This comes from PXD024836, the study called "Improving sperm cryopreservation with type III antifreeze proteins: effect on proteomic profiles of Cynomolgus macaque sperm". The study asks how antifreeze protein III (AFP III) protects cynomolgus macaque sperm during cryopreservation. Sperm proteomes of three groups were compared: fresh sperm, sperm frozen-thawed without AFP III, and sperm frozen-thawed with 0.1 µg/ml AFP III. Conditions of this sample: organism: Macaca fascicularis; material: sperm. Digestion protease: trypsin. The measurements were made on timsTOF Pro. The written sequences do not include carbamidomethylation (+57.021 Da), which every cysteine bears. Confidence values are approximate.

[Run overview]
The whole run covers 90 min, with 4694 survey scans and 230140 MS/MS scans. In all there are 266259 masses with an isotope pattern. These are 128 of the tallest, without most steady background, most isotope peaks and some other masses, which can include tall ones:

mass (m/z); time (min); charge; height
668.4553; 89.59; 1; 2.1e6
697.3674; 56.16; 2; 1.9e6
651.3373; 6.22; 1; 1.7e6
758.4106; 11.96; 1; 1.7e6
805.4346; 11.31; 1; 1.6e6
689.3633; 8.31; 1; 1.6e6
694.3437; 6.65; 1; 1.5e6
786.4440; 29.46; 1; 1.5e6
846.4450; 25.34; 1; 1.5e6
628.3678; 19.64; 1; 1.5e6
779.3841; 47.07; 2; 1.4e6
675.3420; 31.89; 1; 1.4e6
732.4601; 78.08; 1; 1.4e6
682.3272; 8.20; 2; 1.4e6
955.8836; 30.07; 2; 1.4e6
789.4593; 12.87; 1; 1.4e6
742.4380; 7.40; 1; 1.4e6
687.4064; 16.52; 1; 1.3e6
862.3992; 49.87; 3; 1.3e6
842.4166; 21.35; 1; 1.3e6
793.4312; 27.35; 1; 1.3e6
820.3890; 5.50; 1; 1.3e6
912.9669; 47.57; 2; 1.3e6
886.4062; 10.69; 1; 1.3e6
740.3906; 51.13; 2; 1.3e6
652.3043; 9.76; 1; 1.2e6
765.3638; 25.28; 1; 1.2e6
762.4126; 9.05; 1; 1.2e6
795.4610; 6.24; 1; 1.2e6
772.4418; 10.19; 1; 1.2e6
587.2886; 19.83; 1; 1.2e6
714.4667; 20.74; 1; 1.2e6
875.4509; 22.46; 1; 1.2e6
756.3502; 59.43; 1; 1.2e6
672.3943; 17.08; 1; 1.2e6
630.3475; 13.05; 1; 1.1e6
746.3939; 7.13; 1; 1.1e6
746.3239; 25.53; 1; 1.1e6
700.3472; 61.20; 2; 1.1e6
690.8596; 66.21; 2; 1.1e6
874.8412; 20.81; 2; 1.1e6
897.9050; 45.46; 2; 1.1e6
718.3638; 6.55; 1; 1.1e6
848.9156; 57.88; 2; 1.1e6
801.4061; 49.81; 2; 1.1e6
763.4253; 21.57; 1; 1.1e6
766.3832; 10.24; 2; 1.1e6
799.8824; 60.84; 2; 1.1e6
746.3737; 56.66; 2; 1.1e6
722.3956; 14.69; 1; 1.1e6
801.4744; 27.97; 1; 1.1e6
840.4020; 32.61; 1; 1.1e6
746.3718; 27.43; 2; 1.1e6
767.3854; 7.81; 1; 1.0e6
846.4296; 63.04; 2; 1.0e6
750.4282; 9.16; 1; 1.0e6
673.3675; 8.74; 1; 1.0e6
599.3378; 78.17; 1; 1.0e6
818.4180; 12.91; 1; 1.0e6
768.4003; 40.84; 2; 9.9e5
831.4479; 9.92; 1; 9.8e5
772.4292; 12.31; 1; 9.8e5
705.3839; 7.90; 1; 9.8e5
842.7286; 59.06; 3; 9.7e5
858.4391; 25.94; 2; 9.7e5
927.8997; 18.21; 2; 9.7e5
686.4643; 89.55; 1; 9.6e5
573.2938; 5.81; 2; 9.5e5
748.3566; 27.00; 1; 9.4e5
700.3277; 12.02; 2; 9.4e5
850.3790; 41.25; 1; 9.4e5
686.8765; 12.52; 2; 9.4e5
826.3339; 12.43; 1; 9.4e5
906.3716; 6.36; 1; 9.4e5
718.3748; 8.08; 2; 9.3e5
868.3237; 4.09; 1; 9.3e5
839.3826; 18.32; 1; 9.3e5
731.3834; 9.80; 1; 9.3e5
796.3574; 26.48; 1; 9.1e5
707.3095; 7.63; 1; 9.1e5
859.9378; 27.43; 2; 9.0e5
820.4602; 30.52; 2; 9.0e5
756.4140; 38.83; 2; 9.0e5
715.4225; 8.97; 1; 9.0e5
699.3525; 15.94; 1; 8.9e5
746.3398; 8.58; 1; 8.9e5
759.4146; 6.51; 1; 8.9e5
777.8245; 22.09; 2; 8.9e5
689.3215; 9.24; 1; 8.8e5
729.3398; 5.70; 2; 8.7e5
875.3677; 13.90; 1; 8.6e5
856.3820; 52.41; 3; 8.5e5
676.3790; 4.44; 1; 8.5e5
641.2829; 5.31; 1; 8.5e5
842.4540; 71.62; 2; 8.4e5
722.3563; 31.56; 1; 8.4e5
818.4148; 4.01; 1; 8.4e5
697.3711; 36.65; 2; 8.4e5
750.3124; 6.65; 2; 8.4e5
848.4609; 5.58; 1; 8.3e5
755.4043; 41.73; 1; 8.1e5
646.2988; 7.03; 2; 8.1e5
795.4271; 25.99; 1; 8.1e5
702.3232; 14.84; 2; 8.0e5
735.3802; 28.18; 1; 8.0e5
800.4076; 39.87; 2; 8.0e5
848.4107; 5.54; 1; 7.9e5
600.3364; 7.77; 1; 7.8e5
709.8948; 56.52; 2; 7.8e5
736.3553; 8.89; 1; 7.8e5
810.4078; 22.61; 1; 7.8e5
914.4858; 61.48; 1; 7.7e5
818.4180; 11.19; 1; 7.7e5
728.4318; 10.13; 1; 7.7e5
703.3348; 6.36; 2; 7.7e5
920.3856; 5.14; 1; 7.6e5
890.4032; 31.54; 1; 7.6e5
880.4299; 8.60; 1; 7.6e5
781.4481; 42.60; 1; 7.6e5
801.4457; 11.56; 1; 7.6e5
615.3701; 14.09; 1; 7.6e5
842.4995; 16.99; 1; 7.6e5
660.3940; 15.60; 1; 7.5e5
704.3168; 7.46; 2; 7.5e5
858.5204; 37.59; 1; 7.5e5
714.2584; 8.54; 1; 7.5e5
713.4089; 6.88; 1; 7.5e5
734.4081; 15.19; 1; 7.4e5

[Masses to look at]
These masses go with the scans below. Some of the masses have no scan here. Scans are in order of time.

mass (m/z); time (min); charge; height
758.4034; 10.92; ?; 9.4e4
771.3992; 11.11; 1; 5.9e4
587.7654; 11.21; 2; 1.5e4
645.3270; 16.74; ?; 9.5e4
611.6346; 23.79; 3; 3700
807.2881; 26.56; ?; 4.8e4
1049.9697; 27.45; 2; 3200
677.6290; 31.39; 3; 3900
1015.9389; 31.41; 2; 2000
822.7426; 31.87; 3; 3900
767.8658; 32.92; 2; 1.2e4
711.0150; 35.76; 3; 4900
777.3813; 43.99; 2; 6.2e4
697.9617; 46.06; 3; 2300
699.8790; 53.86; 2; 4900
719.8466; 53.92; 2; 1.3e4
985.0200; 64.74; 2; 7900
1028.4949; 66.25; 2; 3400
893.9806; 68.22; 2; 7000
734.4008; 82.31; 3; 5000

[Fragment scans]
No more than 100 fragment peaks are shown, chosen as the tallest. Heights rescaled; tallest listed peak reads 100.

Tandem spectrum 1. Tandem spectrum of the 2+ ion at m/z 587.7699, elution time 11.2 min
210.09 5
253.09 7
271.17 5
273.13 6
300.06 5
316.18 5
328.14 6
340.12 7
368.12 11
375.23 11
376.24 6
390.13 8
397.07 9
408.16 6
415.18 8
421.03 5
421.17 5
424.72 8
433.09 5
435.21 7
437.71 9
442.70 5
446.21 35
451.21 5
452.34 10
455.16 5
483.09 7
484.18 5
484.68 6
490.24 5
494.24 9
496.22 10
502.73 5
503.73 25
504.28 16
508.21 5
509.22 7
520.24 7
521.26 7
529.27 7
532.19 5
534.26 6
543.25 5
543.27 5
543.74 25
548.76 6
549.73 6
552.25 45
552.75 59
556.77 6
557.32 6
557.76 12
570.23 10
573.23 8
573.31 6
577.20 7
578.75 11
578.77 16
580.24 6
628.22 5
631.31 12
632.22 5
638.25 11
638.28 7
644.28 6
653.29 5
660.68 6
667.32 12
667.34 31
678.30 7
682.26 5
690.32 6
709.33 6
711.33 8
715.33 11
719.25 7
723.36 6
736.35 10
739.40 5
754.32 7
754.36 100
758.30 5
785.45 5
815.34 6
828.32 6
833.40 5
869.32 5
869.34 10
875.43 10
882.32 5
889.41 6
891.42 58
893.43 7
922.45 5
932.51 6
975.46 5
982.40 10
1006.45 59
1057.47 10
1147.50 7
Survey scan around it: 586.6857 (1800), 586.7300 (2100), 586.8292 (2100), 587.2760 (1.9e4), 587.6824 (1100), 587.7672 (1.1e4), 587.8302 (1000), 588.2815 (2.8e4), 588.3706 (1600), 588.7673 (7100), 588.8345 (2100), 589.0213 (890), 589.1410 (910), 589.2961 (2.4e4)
Peaks accounted for:
internal-DH	253.09
y2-NH3	271.17
y3	375.23
y7(2+)	446.21
y8(2+)	503.73
y4	504.28
b5	508.21
y9-H2O(2+)	543.25
y9-NH3(2+)	543.74
y9(2+)	552.25
y9(2+) 13C	552.75
precursor-H2O(2+)	578.77
y5	667.34
y6-H2O	736.35
y6	754.36
y7	891.42
y8	1006.45
Candidate: APDHSYESLR
Posterior probability: 99%
Other possibilities: nothing close

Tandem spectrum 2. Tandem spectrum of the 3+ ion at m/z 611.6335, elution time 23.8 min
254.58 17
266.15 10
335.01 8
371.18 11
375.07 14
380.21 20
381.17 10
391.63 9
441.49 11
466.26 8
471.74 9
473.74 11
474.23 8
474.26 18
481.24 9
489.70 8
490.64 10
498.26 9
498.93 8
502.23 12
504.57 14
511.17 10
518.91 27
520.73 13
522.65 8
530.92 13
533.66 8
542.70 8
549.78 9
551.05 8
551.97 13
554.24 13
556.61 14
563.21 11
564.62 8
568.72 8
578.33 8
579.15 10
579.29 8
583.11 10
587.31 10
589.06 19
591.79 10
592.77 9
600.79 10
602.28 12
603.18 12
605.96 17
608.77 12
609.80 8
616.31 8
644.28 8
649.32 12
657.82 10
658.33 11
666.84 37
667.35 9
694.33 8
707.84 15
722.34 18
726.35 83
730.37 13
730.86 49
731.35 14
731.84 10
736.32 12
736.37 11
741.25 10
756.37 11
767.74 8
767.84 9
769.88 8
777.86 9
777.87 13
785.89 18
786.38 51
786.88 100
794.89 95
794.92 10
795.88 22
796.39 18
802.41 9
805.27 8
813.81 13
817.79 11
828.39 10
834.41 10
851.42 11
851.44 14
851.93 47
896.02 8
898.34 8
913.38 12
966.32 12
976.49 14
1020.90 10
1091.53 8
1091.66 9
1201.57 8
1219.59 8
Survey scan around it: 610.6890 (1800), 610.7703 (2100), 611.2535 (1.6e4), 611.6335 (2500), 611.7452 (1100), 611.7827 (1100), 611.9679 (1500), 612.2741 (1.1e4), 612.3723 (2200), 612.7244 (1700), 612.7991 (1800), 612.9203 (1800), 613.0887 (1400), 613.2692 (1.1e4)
Peaks accounted for:
a4	474.23
y4	474.26
b4	502.23
y10-H2O(2+)	600.79
precursor-NH3(3+)	605.96
y10(2+)	609.80
y11-NH3(2+)	657.82
y11-NH3(2+) 13C	658.33
y12-NH3(2+)	722.34
y6	726.35
y12(2+)	730.86
b12-NH3(2+)	736.32
y13-H2O(2+)	785.89
y13-NH3(2+)	786.38
y13(2+)	794.89
y14(2+)	851.44
y8	976.49
y10-NH3	1201.57
Candidate: MIQELQNHIHDEGLR
Posterior probability: 99%
Other possibilities: nothing close

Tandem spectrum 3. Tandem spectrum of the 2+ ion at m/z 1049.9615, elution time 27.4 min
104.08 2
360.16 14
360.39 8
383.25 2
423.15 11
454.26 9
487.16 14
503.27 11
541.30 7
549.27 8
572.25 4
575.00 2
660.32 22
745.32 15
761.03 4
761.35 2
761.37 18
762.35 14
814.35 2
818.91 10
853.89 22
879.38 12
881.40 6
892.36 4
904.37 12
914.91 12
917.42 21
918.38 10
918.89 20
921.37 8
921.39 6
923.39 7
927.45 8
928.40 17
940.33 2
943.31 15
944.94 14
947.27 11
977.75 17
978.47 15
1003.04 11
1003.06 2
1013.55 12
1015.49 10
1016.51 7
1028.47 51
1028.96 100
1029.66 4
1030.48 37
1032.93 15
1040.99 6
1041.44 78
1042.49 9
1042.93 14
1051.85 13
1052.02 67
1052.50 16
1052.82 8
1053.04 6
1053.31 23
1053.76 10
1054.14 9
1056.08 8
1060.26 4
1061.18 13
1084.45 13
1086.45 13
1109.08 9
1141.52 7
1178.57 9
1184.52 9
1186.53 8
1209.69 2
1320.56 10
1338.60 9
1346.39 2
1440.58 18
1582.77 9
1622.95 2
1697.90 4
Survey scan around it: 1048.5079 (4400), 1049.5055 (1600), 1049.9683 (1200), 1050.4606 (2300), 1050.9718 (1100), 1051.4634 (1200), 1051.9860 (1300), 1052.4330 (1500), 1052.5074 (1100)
Peaks accounted for: -
Candidate: no peptide assigned

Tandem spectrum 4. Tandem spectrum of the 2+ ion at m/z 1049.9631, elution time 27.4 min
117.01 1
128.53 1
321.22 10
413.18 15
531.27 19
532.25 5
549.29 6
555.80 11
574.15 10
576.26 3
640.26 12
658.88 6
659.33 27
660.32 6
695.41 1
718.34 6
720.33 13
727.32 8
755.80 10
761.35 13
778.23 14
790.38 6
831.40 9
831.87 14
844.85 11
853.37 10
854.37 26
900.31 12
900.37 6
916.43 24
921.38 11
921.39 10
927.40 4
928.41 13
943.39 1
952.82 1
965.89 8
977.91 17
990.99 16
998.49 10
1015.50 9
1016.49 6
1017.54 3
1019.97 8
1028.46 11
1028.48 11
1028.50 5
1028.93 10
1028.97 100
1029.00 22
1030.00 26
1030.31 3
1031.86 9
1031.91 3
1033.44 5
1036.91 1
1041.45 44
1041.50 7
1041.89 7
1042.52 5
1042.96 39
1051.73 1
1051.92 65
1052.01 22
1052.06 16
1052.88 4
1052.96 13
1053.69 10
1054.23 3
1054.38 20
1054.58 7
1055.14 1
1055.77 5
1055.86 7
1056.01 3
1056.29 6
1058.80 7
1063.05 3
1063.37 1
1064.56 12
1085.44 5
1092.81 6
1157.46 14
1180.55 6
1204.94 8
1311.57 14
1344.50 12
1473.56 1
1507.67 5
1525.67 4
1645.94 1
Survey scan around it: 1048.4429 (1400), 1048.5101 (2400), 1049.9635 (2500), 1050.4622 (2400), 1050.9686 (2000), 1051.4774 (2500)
Peaks accounted for:
b4	531.27
y4-NH3	532.25
b5	659.33
b11(2+)	718.34
y6	761.35
y13-NH3(2+)	844.85
y13(2+)	853.37
b7	916.43
y7	921.39
b8-NH3	998.49
b8	1015.50
precursor-NH3(2+)	1041.45
y10	1311.57
Candidate: FVFHQEQVYCPDCAKK[Carbamyl]
Posterior probability: 75%
Other possibilities: FVFHQEQVYCPDCAK[Carbamyl]K (15%)
These differ only in where the modification sits.

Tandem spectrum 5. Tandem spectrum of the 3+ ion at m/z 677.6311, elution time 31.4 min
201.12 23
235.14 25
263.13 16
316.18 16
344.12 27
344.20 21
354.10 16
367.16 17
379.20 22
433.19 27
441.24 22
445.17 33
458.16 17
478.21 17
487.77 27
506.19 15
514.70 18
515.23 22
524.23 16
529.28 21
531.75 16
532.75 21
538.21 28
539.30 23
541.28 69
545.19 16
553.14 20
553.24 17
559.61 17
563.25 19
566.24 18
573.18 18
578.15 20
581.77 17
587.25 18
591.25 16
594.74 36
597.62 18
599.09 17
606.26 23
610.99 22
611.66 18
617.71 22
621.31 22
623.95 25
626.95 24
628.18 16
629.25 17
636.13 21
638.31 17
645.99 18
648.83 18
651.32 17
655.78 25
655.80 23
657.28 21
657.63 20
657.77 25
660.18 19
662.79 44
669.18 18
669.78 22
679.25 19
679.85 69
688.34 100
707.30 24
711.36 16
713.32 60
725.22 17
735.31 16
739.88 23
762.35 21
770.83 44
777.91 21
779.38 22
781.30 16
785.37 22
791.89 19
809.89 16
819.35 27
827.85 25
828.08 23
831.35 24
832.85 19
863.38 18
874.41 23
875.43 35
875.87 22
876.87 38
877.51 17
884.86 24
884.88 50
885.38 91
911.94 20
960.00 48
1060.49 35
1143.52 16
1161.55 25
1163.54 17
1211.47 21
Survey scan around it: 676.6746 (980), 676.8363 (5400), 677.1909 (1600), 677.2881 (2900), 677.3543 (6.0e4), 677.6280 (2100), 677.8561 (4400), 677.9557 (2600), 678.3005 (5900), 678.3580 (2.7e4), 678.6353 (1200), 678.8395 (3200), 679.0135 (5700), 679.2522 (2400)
Peaks accounted for:
a2	235.14
internal-NNDT	445.17
y4	541.28
b5	606.26
y10(2+)	662.79
y5	688.34
b6	707.30
y11(2+)	713.32
y12-NH3(2+)	762.35
y12(2+)	770.83
y13-NH3(2+)	819.35
y13(2+)	827.85
y6	874.41
y14-H2O(2+)	875.87
y14(2+)	884.88
y8	1060.49
y9-H2O	1143.52
y9	1161.55
Candidate: YVNNDTYTGEWFTHQR
Posterior probability: 99%
Other possibilities: nothing close

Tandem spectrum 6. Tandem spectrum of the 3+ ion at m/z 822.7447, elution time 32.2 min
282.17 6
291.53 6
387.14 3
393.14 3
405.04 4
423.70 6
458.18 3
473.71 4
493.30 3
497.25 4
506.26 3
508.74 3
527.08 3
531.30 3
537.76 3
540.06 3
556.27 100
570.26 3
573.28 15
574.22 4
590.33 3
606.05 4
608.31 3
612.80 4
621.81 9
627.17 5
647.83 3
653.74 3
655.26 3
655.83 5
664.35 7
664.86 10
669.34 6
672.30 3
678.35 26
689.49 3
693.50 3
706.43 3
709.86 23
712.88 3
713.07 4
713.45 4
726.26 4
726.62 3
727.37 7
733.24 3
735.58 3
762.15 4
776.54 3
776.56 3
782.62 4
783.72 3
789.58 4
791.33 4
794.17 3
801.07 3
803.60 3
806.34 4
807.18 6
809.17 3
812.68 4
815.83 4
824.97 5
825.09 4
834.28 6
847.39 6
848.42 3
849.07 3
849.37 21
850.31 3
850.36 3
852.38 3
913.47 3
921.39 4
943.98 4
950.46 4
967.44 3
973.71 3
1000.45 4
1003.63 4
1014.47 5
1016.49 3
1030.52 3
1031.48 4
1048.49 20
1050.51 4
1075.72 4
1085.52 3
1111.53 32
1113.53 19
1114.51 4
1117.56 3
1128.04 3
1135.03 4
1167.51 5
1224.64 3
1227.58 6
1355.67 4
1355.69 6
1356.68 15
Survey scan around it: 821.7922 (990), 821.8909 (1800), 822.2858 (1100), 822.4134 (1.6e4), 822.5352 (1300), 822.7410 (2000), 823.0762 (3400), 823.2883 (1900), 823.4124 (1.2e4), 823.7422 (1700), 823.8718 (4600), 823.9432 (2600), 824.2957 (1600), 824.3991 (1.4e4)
Peaks accounted for:
y7(2+)	423.70
y4	506.26
b6-NH3	531.30
y10(2+)	556.27
b12(2+)	573.28
b13-H2O(2+)	612.80
b13(2+)	621.81
b14-H2O(2+)	669.34
b14(2+)	678.35
y13(2+)	709.86
y9	1014.47
b21(2+)	1030.52
b11-NH3	1031.48
b11	1048.49
y21(2+)	1085.52
y10	1111.53
y11	1224.64
b14	1355.69
Candidate: AKPPPGGGEQEPPLPPAPQDVEMK
Posterior probability: 90%
Other possibilities: nothing close

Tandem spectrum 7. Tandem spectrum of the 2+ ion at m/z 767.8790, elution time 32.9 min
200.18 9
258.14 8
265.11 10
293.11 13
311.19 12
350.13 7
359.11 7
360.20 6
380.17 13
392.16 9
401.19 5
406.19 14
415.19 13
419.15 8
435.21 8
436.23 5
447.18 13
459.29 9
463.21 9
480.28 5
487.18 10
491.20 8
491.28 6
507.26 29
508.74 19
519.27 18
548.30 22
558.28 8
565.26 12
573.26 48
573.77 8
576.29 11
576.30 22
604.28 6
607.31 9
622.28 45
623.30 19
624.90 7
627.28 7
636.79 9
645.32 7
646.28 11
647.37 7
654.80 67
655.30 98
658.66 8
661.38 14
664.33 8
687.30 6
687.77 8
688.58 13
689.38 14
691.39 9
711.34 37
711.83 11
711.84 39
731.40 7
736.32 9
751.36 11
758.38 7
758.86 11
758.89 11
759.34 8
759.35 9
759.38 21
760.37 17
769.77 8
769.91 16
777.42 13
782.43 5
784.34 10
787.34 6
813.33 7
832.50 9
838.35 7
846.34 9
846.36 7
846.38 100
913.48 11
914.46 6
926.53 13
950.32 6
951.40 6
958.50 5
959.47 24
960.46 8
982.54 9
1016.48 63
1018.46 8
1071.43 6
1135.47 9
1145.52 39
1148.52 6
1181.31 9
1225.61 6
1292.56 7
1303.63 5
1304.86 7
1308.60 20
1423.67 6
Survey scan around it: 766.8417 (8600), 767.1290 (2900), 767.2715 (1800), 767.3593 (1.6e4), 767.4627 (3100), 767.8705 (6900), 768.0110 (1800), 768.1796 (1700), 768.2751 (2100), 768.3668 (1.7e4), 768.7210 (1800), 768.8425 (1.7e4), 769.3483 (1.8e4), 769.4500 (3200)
Peaks accounted for:
internal-GIS	258.14
internal-YE	293.11
internal-YEG	350.13
y3	360.20
y6(2+)	380.17
internal-LYE	406.19
y7-NH3(2+)	415.19
a4	491.28
y4	507.26
y9(2+)	508.74
b4	519.27
a5	548.30
b5-H2O	558.28
y10(2+)	573.26
b5	576.30
y5-H2O	604.28
y5	622.28
y11-NH3(2+)	646.28
y11(2+)	654.80
y11(2+) 13C	655.30
a6	661.38
b6	689.38
y12(2+)	711.34
y12(2+) 13C	711.84
precursor-H2O(2+)	758.89
y6	759.35
precursor-NH3(2+)	759.38
y7	846.38
b8	913.48
y8	959.47
y9	1016.48
y10	1145.52
b11	1303.63
y11	1308.60
Candidate: LLYEGISHDFQGR
Posterior probability: 99%
Other possibilities: nothing close

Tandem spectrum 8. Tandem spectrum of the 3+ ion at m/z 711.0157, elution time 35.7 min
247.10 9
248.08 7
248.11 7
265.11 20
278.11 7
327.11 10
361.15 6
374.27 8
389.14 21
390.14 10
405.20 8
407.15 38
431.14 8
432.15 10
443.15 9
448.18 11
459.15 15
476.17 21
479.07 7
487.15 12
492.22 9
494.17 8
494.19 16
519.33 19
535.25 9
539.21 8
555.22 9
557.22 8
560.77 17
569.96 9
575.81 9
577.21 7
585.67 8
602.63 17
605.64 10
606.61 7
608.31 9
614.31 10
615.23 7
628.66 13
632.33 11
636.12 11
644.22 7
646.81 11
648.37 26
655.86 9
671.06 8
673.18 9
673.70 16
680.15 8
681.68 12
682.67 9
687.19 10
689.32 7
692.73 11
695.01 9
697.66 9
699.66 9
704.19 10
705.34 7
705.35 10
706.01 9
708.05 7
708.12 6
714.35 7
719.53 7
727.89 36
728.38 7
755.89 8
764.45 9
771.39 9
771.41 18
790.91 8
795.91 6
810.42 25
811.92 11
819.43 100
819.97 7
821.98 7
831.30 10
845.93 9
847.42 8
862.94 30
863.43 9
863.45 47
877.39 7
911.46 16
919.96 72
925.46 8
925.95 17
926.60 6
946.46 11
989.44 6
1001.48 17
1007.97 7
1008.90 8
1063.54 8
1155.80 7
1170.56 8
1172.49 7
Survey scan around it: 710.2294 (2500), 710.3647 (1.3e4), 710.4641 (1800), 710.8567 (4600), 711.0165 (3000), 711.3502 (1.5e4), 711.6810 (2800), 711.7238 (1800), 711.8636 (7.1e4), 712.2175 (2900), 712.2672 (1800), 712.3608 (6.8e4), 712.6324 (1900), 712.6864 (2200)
Peaks accounted for:
a2	265.11
b3-H2O	389.14
b3	407.15
b4-H2O	476.17
b4	494.19
y4	519.33
y9(2+)	575.81
y5	648.37
precursor-NH3(3+)	705.35
internal-PSFRPE	714.35
y13-H2O(2+)	810.42
y13(2+)	819.43
y14(2+)	862.94
y14(2+) 13C	863.45
y15-NH3(2+)	911.46
y15(2+)	919.96
Candidate: EYNSPSFRPEYIEFKPK
Posterior probability: 90%
Other possibilities: nothing close

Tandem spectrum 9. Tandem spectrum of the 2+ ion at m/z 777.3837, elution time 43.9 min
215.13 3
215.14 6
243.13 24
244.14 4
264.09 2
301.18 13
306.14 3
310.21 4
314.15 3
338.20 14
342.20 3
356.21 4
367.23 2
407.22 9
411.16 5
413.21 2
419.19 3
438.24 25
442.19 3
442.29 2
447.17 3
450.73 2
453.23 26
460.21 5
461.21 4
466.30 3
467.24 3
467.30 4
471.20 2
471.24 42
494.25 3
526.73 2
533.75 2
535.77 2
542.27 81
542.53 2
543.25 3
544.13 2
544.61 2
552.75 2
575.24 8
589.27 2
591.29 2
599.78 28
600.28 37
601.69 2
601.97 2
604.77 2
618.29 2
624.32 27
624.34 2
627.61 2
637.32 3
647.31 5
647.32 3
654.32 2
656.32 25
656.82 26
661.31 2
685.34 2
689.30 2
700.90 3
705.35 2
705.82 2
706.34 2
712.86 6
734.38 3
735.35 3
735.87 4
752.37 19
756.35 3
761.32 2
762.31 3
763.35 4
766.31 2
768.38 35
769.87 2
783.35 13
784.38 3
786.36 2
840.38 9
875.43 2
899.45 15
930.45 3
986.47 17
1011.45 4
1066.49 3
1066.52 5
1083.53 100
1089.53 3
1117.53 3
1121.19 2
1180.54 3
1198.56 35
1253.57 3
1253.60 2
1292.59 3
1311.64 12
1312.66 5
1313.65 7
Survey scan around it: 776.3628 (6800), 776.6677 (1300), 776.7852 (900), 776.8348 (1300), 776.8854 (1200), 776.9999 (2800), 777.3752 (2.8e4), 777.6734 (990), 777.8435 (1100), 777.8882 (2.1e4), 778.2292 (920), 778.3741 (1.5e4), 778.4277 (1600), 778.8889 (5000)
Peaks accounted for:
a2	215.14
b2	243.13
y3	301.18
b3-H2O	338.20
internal-LID	342.20
b3	356.21
y4	438.24
b4-H2O	453.23
internal-PSFQ	460.21
b4	471.24
y9-NH3(2+)	533.75
y9(2+)	542.27
y10(2+)	599.78
y10(2+) 13C	600.28
b10-H2O(2+)	618.29
y5	624.32
b6-H2O	637.32
y11-H2O(2+)	647.32
y11(2+)	656.32
y11(2+) 13C	656.82
y12(2+)	712.86
y6-NH3	735.35
y6	752.37
precursor-H2O(2+)	768.38
internal-PSFQWH	783.35
b7-H2O	784.38
y7	899.45
b8	930.45
y8	986.47
y9-NH3	1066.49
y9	1083.53
y10-H2O	1180.54
y10	1198.56
b10	1253.57
b11-H2O	1292.59
y11	1311.64
Candidate: ELIDPSFQWHGPK
Posterior probability: 99%
Other possibilities: nothing close

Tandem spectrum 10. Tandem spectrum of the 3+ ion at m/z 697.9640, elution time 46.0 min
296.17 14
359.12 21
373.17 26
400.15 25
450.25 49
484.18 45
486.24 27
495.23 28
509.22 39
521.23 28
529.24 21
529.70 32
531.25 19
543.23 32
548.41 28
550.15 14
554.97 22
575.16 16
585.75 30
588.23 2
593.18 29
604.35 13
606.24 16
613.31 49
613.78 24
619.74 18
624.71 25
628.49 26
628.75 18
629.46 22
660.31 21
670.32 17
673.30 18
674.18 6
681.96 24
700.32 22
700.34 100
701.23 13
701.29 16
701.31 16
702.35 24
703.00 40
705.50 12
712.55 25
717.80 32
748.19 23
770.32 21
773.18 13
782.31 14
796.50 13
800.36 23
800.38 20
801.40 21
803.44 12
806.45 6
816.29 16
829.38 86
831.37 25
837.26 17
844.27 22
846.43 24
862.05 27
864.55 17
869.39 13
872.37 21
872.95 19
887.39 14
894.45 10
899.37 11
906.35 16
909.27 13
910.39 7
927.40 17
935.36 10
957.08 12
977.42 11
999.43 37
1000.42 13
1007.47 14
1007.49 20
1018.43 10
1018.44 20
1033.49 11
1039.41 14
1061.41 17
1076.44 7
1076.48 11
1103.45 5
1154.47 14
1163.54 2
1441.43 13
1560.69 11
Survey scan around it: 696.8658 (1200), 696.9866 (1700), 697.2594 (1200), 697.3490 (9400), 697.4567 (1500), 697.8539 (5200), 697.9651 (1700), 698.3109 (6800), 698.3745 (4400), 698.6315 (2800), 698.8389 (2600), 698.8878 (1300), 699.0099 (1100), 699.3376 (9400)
Peaks accounted for:
y3	450.25
b10-H2O(2+)	543.23
y4	613.31
y5	700.34
b6	701.31
b7	800.38
y6	829.38
b8-H2O	869.39
b8	887.39
y8	1076.44
Candidate: GLFHDMVSESCESYFQR
Posterior probability: 90%
Other possibilities: nothing close

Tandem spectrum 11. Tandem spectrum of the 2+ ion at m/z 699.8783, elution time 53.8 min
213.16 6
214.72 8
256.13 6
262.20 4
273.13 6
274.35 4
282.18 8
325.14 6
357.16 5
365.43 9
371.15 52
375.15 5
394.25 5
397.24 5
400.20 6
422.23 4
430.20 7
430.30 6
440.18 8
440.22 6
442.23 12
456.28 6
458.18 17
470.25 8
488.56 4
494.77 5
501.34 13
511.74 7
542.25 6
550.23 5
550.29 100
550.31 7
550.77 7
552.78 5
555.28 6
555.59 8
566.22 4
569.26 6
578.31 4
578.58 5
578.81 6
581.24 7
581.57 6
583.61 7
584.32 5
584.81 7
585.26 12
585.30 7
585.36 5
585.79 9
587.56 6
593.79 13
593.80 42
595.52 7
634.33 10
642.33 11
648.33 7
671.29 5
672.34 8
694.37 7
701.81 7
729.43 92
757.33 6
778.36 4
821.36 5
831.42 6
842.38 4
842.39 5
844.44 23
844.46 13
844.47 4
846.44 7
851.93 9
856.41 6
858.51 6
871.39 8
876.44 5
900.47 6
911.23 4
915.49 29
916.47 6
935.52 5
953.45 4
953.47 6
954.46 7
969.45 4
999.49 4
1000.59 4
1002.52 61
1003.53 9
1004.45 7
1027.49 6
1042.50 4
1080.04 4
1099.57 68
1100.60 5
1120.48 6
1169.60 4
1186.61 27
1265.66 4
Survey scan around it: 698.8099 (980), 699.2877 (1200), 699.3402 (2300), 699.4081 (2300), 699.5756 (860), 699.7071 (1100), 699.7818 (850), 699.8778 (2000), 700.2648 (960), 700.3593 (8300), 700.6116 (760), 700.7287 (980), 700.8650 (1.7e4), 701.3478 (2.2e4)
Peaks accounted for:
b2	213.16
b3-H2O	282.18
b4	397.24
y10(2+)	550.29
y11-H2O(2+)	584.81
y11-NH3(2+)	585.30
y11-NH3(2+) 13C	585.79
y11(2+)	593.80
y9	1002.52
y10	1099.57
y11-NH3	1169.60
y11	1186.61
Candidate: VLSPEDGKADIVR
Posterior probability: 85%
Other possibilities: nothing close

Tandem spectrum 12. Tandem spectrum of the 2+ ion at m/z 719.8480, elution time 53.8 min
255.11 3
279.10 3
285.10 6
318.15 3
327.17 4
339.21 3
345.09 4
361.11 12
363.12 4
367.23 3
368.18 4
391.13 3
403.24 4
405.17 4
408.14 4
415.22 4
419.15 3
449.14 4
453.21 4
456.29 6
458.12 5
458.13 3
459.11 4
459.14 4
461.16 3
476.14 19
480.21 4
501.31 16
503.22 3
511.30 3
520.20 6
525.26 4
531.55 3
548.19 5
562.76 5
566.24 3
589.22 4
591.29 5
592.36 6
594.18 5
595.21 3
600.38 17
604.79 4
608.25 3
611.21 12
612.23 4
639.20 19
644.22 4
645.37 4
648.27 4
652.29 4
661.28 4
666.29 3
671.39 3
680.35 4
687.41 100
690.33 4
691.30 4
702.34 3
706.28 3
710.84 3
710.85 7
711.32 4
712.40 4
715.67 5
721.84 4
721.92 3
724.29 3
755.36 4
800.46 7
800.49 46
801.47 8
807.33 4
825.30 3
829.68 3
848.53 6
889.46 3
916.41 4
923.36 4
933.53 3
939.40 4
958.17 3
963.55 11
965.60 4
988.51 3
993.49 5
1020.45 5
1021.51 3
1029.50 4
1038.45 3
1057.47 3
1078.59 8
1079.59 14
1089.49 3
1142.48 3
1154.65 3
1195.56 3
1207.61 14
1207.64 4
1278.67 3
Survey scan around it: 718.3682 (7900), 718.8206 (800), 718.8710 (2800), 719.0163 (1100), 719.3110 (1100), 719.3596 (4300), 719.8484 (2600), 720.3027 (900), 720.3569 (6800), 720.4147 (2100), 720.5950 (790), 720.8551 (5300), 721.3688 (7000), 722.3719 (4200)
Peaks accounted for:
b3	361.11
b4-H2O	458.13
b4	476.14
y4	501.31
y5	600.38
a5	611.21
b5	639.20
y6	687.41
precursor-H2O(2+)	710.84
y7	800.49
y8	963.55
y9	1078.59
y10	1207.61
Candidate: CAEDYLSVVLNR
Posterior probability: 99%
Other possibilities: nothing close

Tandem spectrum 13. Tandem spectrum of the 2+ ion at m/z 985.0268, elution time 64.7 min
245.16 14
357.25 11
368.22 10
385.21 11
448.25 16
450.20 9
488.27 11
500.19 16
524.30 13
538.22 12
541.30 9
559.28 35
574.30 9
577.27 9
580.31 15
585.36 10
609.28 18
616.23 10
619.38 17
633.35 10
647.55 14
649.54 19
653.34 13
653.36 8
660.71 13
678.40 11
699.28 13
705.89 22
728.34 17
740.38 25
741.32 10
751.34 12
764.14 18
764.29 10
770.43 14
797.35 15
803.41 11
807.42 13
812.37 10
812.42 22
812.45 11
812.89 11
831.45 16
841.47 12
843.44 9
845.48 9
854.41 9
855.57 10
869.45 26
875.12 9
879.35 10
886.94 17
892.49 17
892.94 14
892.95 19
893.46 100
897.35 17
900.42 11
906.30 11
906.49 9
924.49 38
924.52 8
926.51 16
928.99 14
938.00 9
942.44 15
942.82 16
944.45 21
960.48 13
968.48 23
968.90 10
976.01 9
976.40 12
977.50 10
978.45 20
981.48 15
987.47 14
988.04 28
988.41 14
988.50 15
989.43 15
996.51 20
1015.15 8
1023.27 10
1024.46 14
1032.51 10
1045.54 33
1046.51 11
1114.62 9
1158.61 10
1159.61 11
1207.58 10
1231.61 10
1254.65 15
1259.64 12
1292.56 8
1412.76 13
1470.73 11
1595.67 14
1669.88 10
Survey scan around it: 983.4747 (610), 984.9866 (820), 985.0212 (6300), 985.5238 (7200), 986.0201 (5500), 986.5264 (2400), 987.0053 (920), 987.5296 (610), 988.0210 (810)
Peaks accounted for: -
Candidate: unknown

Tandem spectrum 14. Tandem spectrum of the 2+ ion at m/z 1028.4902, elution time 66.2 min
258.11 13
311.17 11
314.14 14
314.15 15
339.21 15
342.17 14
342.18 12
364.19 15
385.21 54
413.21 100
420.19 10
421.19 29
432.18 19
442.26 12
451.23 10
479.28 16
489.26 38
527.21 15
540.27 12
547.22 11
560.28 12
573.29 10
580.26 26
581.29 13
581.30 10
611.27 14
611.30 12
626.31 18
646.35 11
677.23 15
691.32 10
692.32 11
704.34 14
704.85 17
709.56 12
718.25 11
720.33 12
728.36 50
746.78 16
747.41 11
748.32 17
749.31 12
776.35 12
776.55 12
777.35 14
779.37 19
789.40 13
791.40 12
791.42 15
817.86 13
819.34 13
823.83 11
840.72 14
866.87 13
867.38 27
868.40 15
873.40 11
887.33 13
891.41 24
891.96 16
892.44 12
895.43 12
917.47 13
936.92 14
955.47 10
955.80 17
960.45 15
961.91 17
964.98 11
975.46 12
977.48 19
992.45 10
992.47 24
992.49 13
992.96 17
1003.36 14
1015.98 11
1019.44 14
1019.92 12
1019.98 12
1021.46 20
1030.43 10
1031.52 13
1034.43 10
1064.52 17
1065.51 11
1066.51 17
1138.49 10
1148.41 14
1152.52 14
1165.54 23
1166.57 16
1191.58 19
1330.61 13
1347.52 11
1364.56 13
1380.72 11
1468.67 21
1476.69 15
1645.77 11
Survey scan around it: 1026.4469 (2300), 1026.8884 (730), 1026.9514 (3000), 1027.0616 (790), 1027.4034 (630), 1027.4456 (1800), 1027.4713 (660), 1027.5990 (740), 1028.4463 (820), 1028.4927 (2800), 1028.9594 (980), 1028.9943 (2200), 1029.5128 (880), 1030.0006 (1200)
Peaks accounted for:
y2-H2O	258.11
b5	314.14
b6	413.21
b8	581.30
y6	646.35
b9	728.36
y7-H2O	791.40
b10	891.41
b11	992.49
precursor-NH3(2+)	1019.98
y10	1064.52
y11	1165.54
Candidate: AGGAGVPAFYTPTGYGTLVQE
Posterior probability: 80%
Other possibilities: nothing close

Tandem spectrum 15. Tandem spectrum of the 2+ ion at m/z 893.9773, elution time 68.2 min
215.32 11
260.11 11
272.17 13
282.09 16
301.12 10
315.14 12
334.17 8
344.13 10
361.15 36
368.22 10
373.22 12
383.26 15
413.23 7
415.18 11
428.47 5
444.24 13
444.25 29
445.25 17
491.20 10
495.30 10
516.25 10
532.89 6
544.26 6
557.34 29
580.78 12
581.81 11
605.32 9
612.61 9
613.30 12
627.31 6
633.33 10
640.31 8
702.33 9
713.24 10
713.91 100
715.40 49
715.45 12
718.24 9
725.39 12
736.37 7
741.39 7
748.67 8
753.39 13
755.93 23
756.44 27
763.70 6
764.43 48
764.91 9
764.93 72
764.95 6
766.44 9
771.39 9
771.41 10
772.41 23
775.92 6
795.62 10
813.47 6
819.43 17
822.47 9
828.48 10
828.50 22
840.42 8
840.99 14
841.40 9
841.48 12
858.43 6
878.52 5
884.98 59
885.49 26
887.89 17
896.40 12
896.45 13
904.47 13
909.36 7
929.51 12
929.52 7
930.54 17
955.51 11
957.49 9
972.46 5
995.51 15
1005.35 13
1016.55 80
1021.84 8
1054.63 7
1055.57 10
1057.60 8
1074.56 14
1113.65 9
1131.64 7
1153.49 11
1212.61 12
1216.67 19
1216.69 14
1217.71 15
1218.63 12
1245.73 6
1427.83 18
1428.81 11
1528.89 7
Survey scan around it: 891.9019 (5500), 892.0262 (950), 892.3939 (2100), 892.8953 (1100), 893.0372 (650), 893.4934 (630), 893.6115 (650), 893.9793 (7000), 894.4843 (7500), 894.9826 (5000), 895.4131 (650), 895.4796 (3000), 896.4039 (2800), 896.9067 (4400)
Peaks accounted for:
b2	260.11
y2	272.17
b3-NH3	344.13
b3	361.15
y3	373.22
y4	444.25
y5	557.34
b6-H2O	640.31
y14(2+)	713.91
y7	715.40
b7-H2O	753.39
y15-NH3(2+)	755.93
y15(2+)	764.43
y15(2+) 13C	764.93
b7	771.41
y16(2+)	828.48
y8	828.50
b8-H2O	840.42
b8-NH3	841.40
b8	858.43
precursor-H2O(2+)	884.98
precursor-NH3(2+)	885.49
y9	929.52
y10	1016.55
b12-H2O	1212.61
y12	1216.69
Candidate: MQTPISLSTLSAIATPR
Posterior probability: 99%
Other possibilities: nothing close

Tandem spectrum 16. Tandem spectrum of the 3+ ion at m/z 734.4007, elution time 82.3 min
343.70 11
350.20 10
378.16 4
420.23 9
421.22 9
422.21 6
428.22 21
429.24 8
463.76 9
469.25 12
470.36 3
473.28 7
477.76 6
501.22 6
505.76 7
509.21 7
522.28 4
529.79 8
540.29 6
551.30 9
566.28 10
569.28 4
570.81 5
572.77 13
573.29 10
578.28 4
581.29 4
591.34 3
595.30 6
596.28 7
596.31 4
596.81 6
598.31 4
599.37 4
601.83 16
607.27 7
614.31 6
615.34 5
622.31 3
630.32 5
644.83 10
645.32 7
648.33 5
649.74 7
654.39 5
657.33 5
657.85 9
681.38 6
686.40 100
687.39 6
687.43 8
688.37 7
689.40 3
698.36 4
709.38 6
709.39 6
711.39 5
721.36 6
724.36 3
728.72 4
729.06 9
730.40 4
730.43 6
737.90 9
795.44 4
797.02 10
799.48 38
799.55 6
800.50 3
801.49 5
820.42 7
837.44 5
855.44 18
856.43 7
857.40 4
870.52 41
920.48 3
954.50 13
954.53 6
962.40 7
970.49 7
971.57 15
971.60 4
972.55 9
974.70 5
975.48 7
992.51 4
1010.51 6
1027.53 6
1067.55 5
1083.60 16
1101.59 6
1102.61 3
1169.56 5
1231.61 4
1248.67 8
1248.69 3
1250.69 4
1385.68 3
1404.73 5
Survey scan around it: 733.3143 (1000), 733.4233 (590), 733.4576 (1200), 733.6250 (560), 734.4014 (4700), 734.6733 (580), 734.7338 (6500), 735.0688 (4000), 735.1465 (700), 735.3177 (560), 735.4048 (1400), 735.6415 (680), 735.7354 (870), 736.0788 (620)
Peaks accounted for:
y6(2+)	343.70
internal-FET	378.16
b7(2+)	428.22
b8-NH3(2+)	469.25
b8(2+)	477.76
b4	501.22
b9(2+)	551.30
b5	614.31
y11-H2O(2+)	615.34
b11-H2O(2+)	657.33
y6	686.40
b6-H2O	709.39
precursor-NH3(3+)	728.72
y13(2+)	737.90
y7	799.48
b7-H2O	837.44
b7	855.44
y8	870.52
b8	954.50
y9-NH3	954.53
y9	971.57
y10-NH3	1083.60
b9	1101.59
b12-NH3	1385.68
Candidate: EKENLIQVFETALPSLELK
Posterior probability: 99%
Other possibilities: nothing close

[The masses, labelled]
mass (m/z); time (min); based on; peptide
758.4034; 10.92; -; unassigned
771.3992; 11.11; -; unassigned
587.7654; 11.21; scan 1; APDHSYESLR
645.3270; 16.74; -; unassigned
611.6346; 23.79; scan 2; MIQELQNHIHDEGLR
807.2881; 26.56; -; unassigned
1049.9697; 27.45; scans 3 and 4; FVFHQEQVYCPDCAKK[Carbamyl] (site uncertain)
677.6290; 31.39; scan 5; YVNNDTYTGEWFTHQR
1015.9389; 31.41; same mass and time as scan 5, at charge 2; YVNNDTYTGEWFTHQR
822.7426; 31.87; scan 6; AKPPPGGGEQEPPLPPAPQDVEMK
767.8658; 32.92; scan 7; LLYEGISHDFQGR
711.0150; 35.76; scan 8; EYNSPSFRPEYIEFKPK
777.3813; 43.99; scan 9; ELIDPSFQWHGPK
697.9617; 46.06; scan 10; GLFHDMVSESCESYFQR
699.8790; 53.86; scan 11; VLSPEDGKADIVR
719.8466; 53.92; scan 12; CAEDYLSVVLNR
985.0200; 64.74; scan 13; unassigned
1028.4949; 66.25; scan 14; AGGAGVPAFYTPTGYGTLVQE (uncertain)
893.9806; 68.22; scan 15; MQTPISLSTLSAIATPR
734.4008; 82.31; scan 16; EKENLIQVFETALPSLELK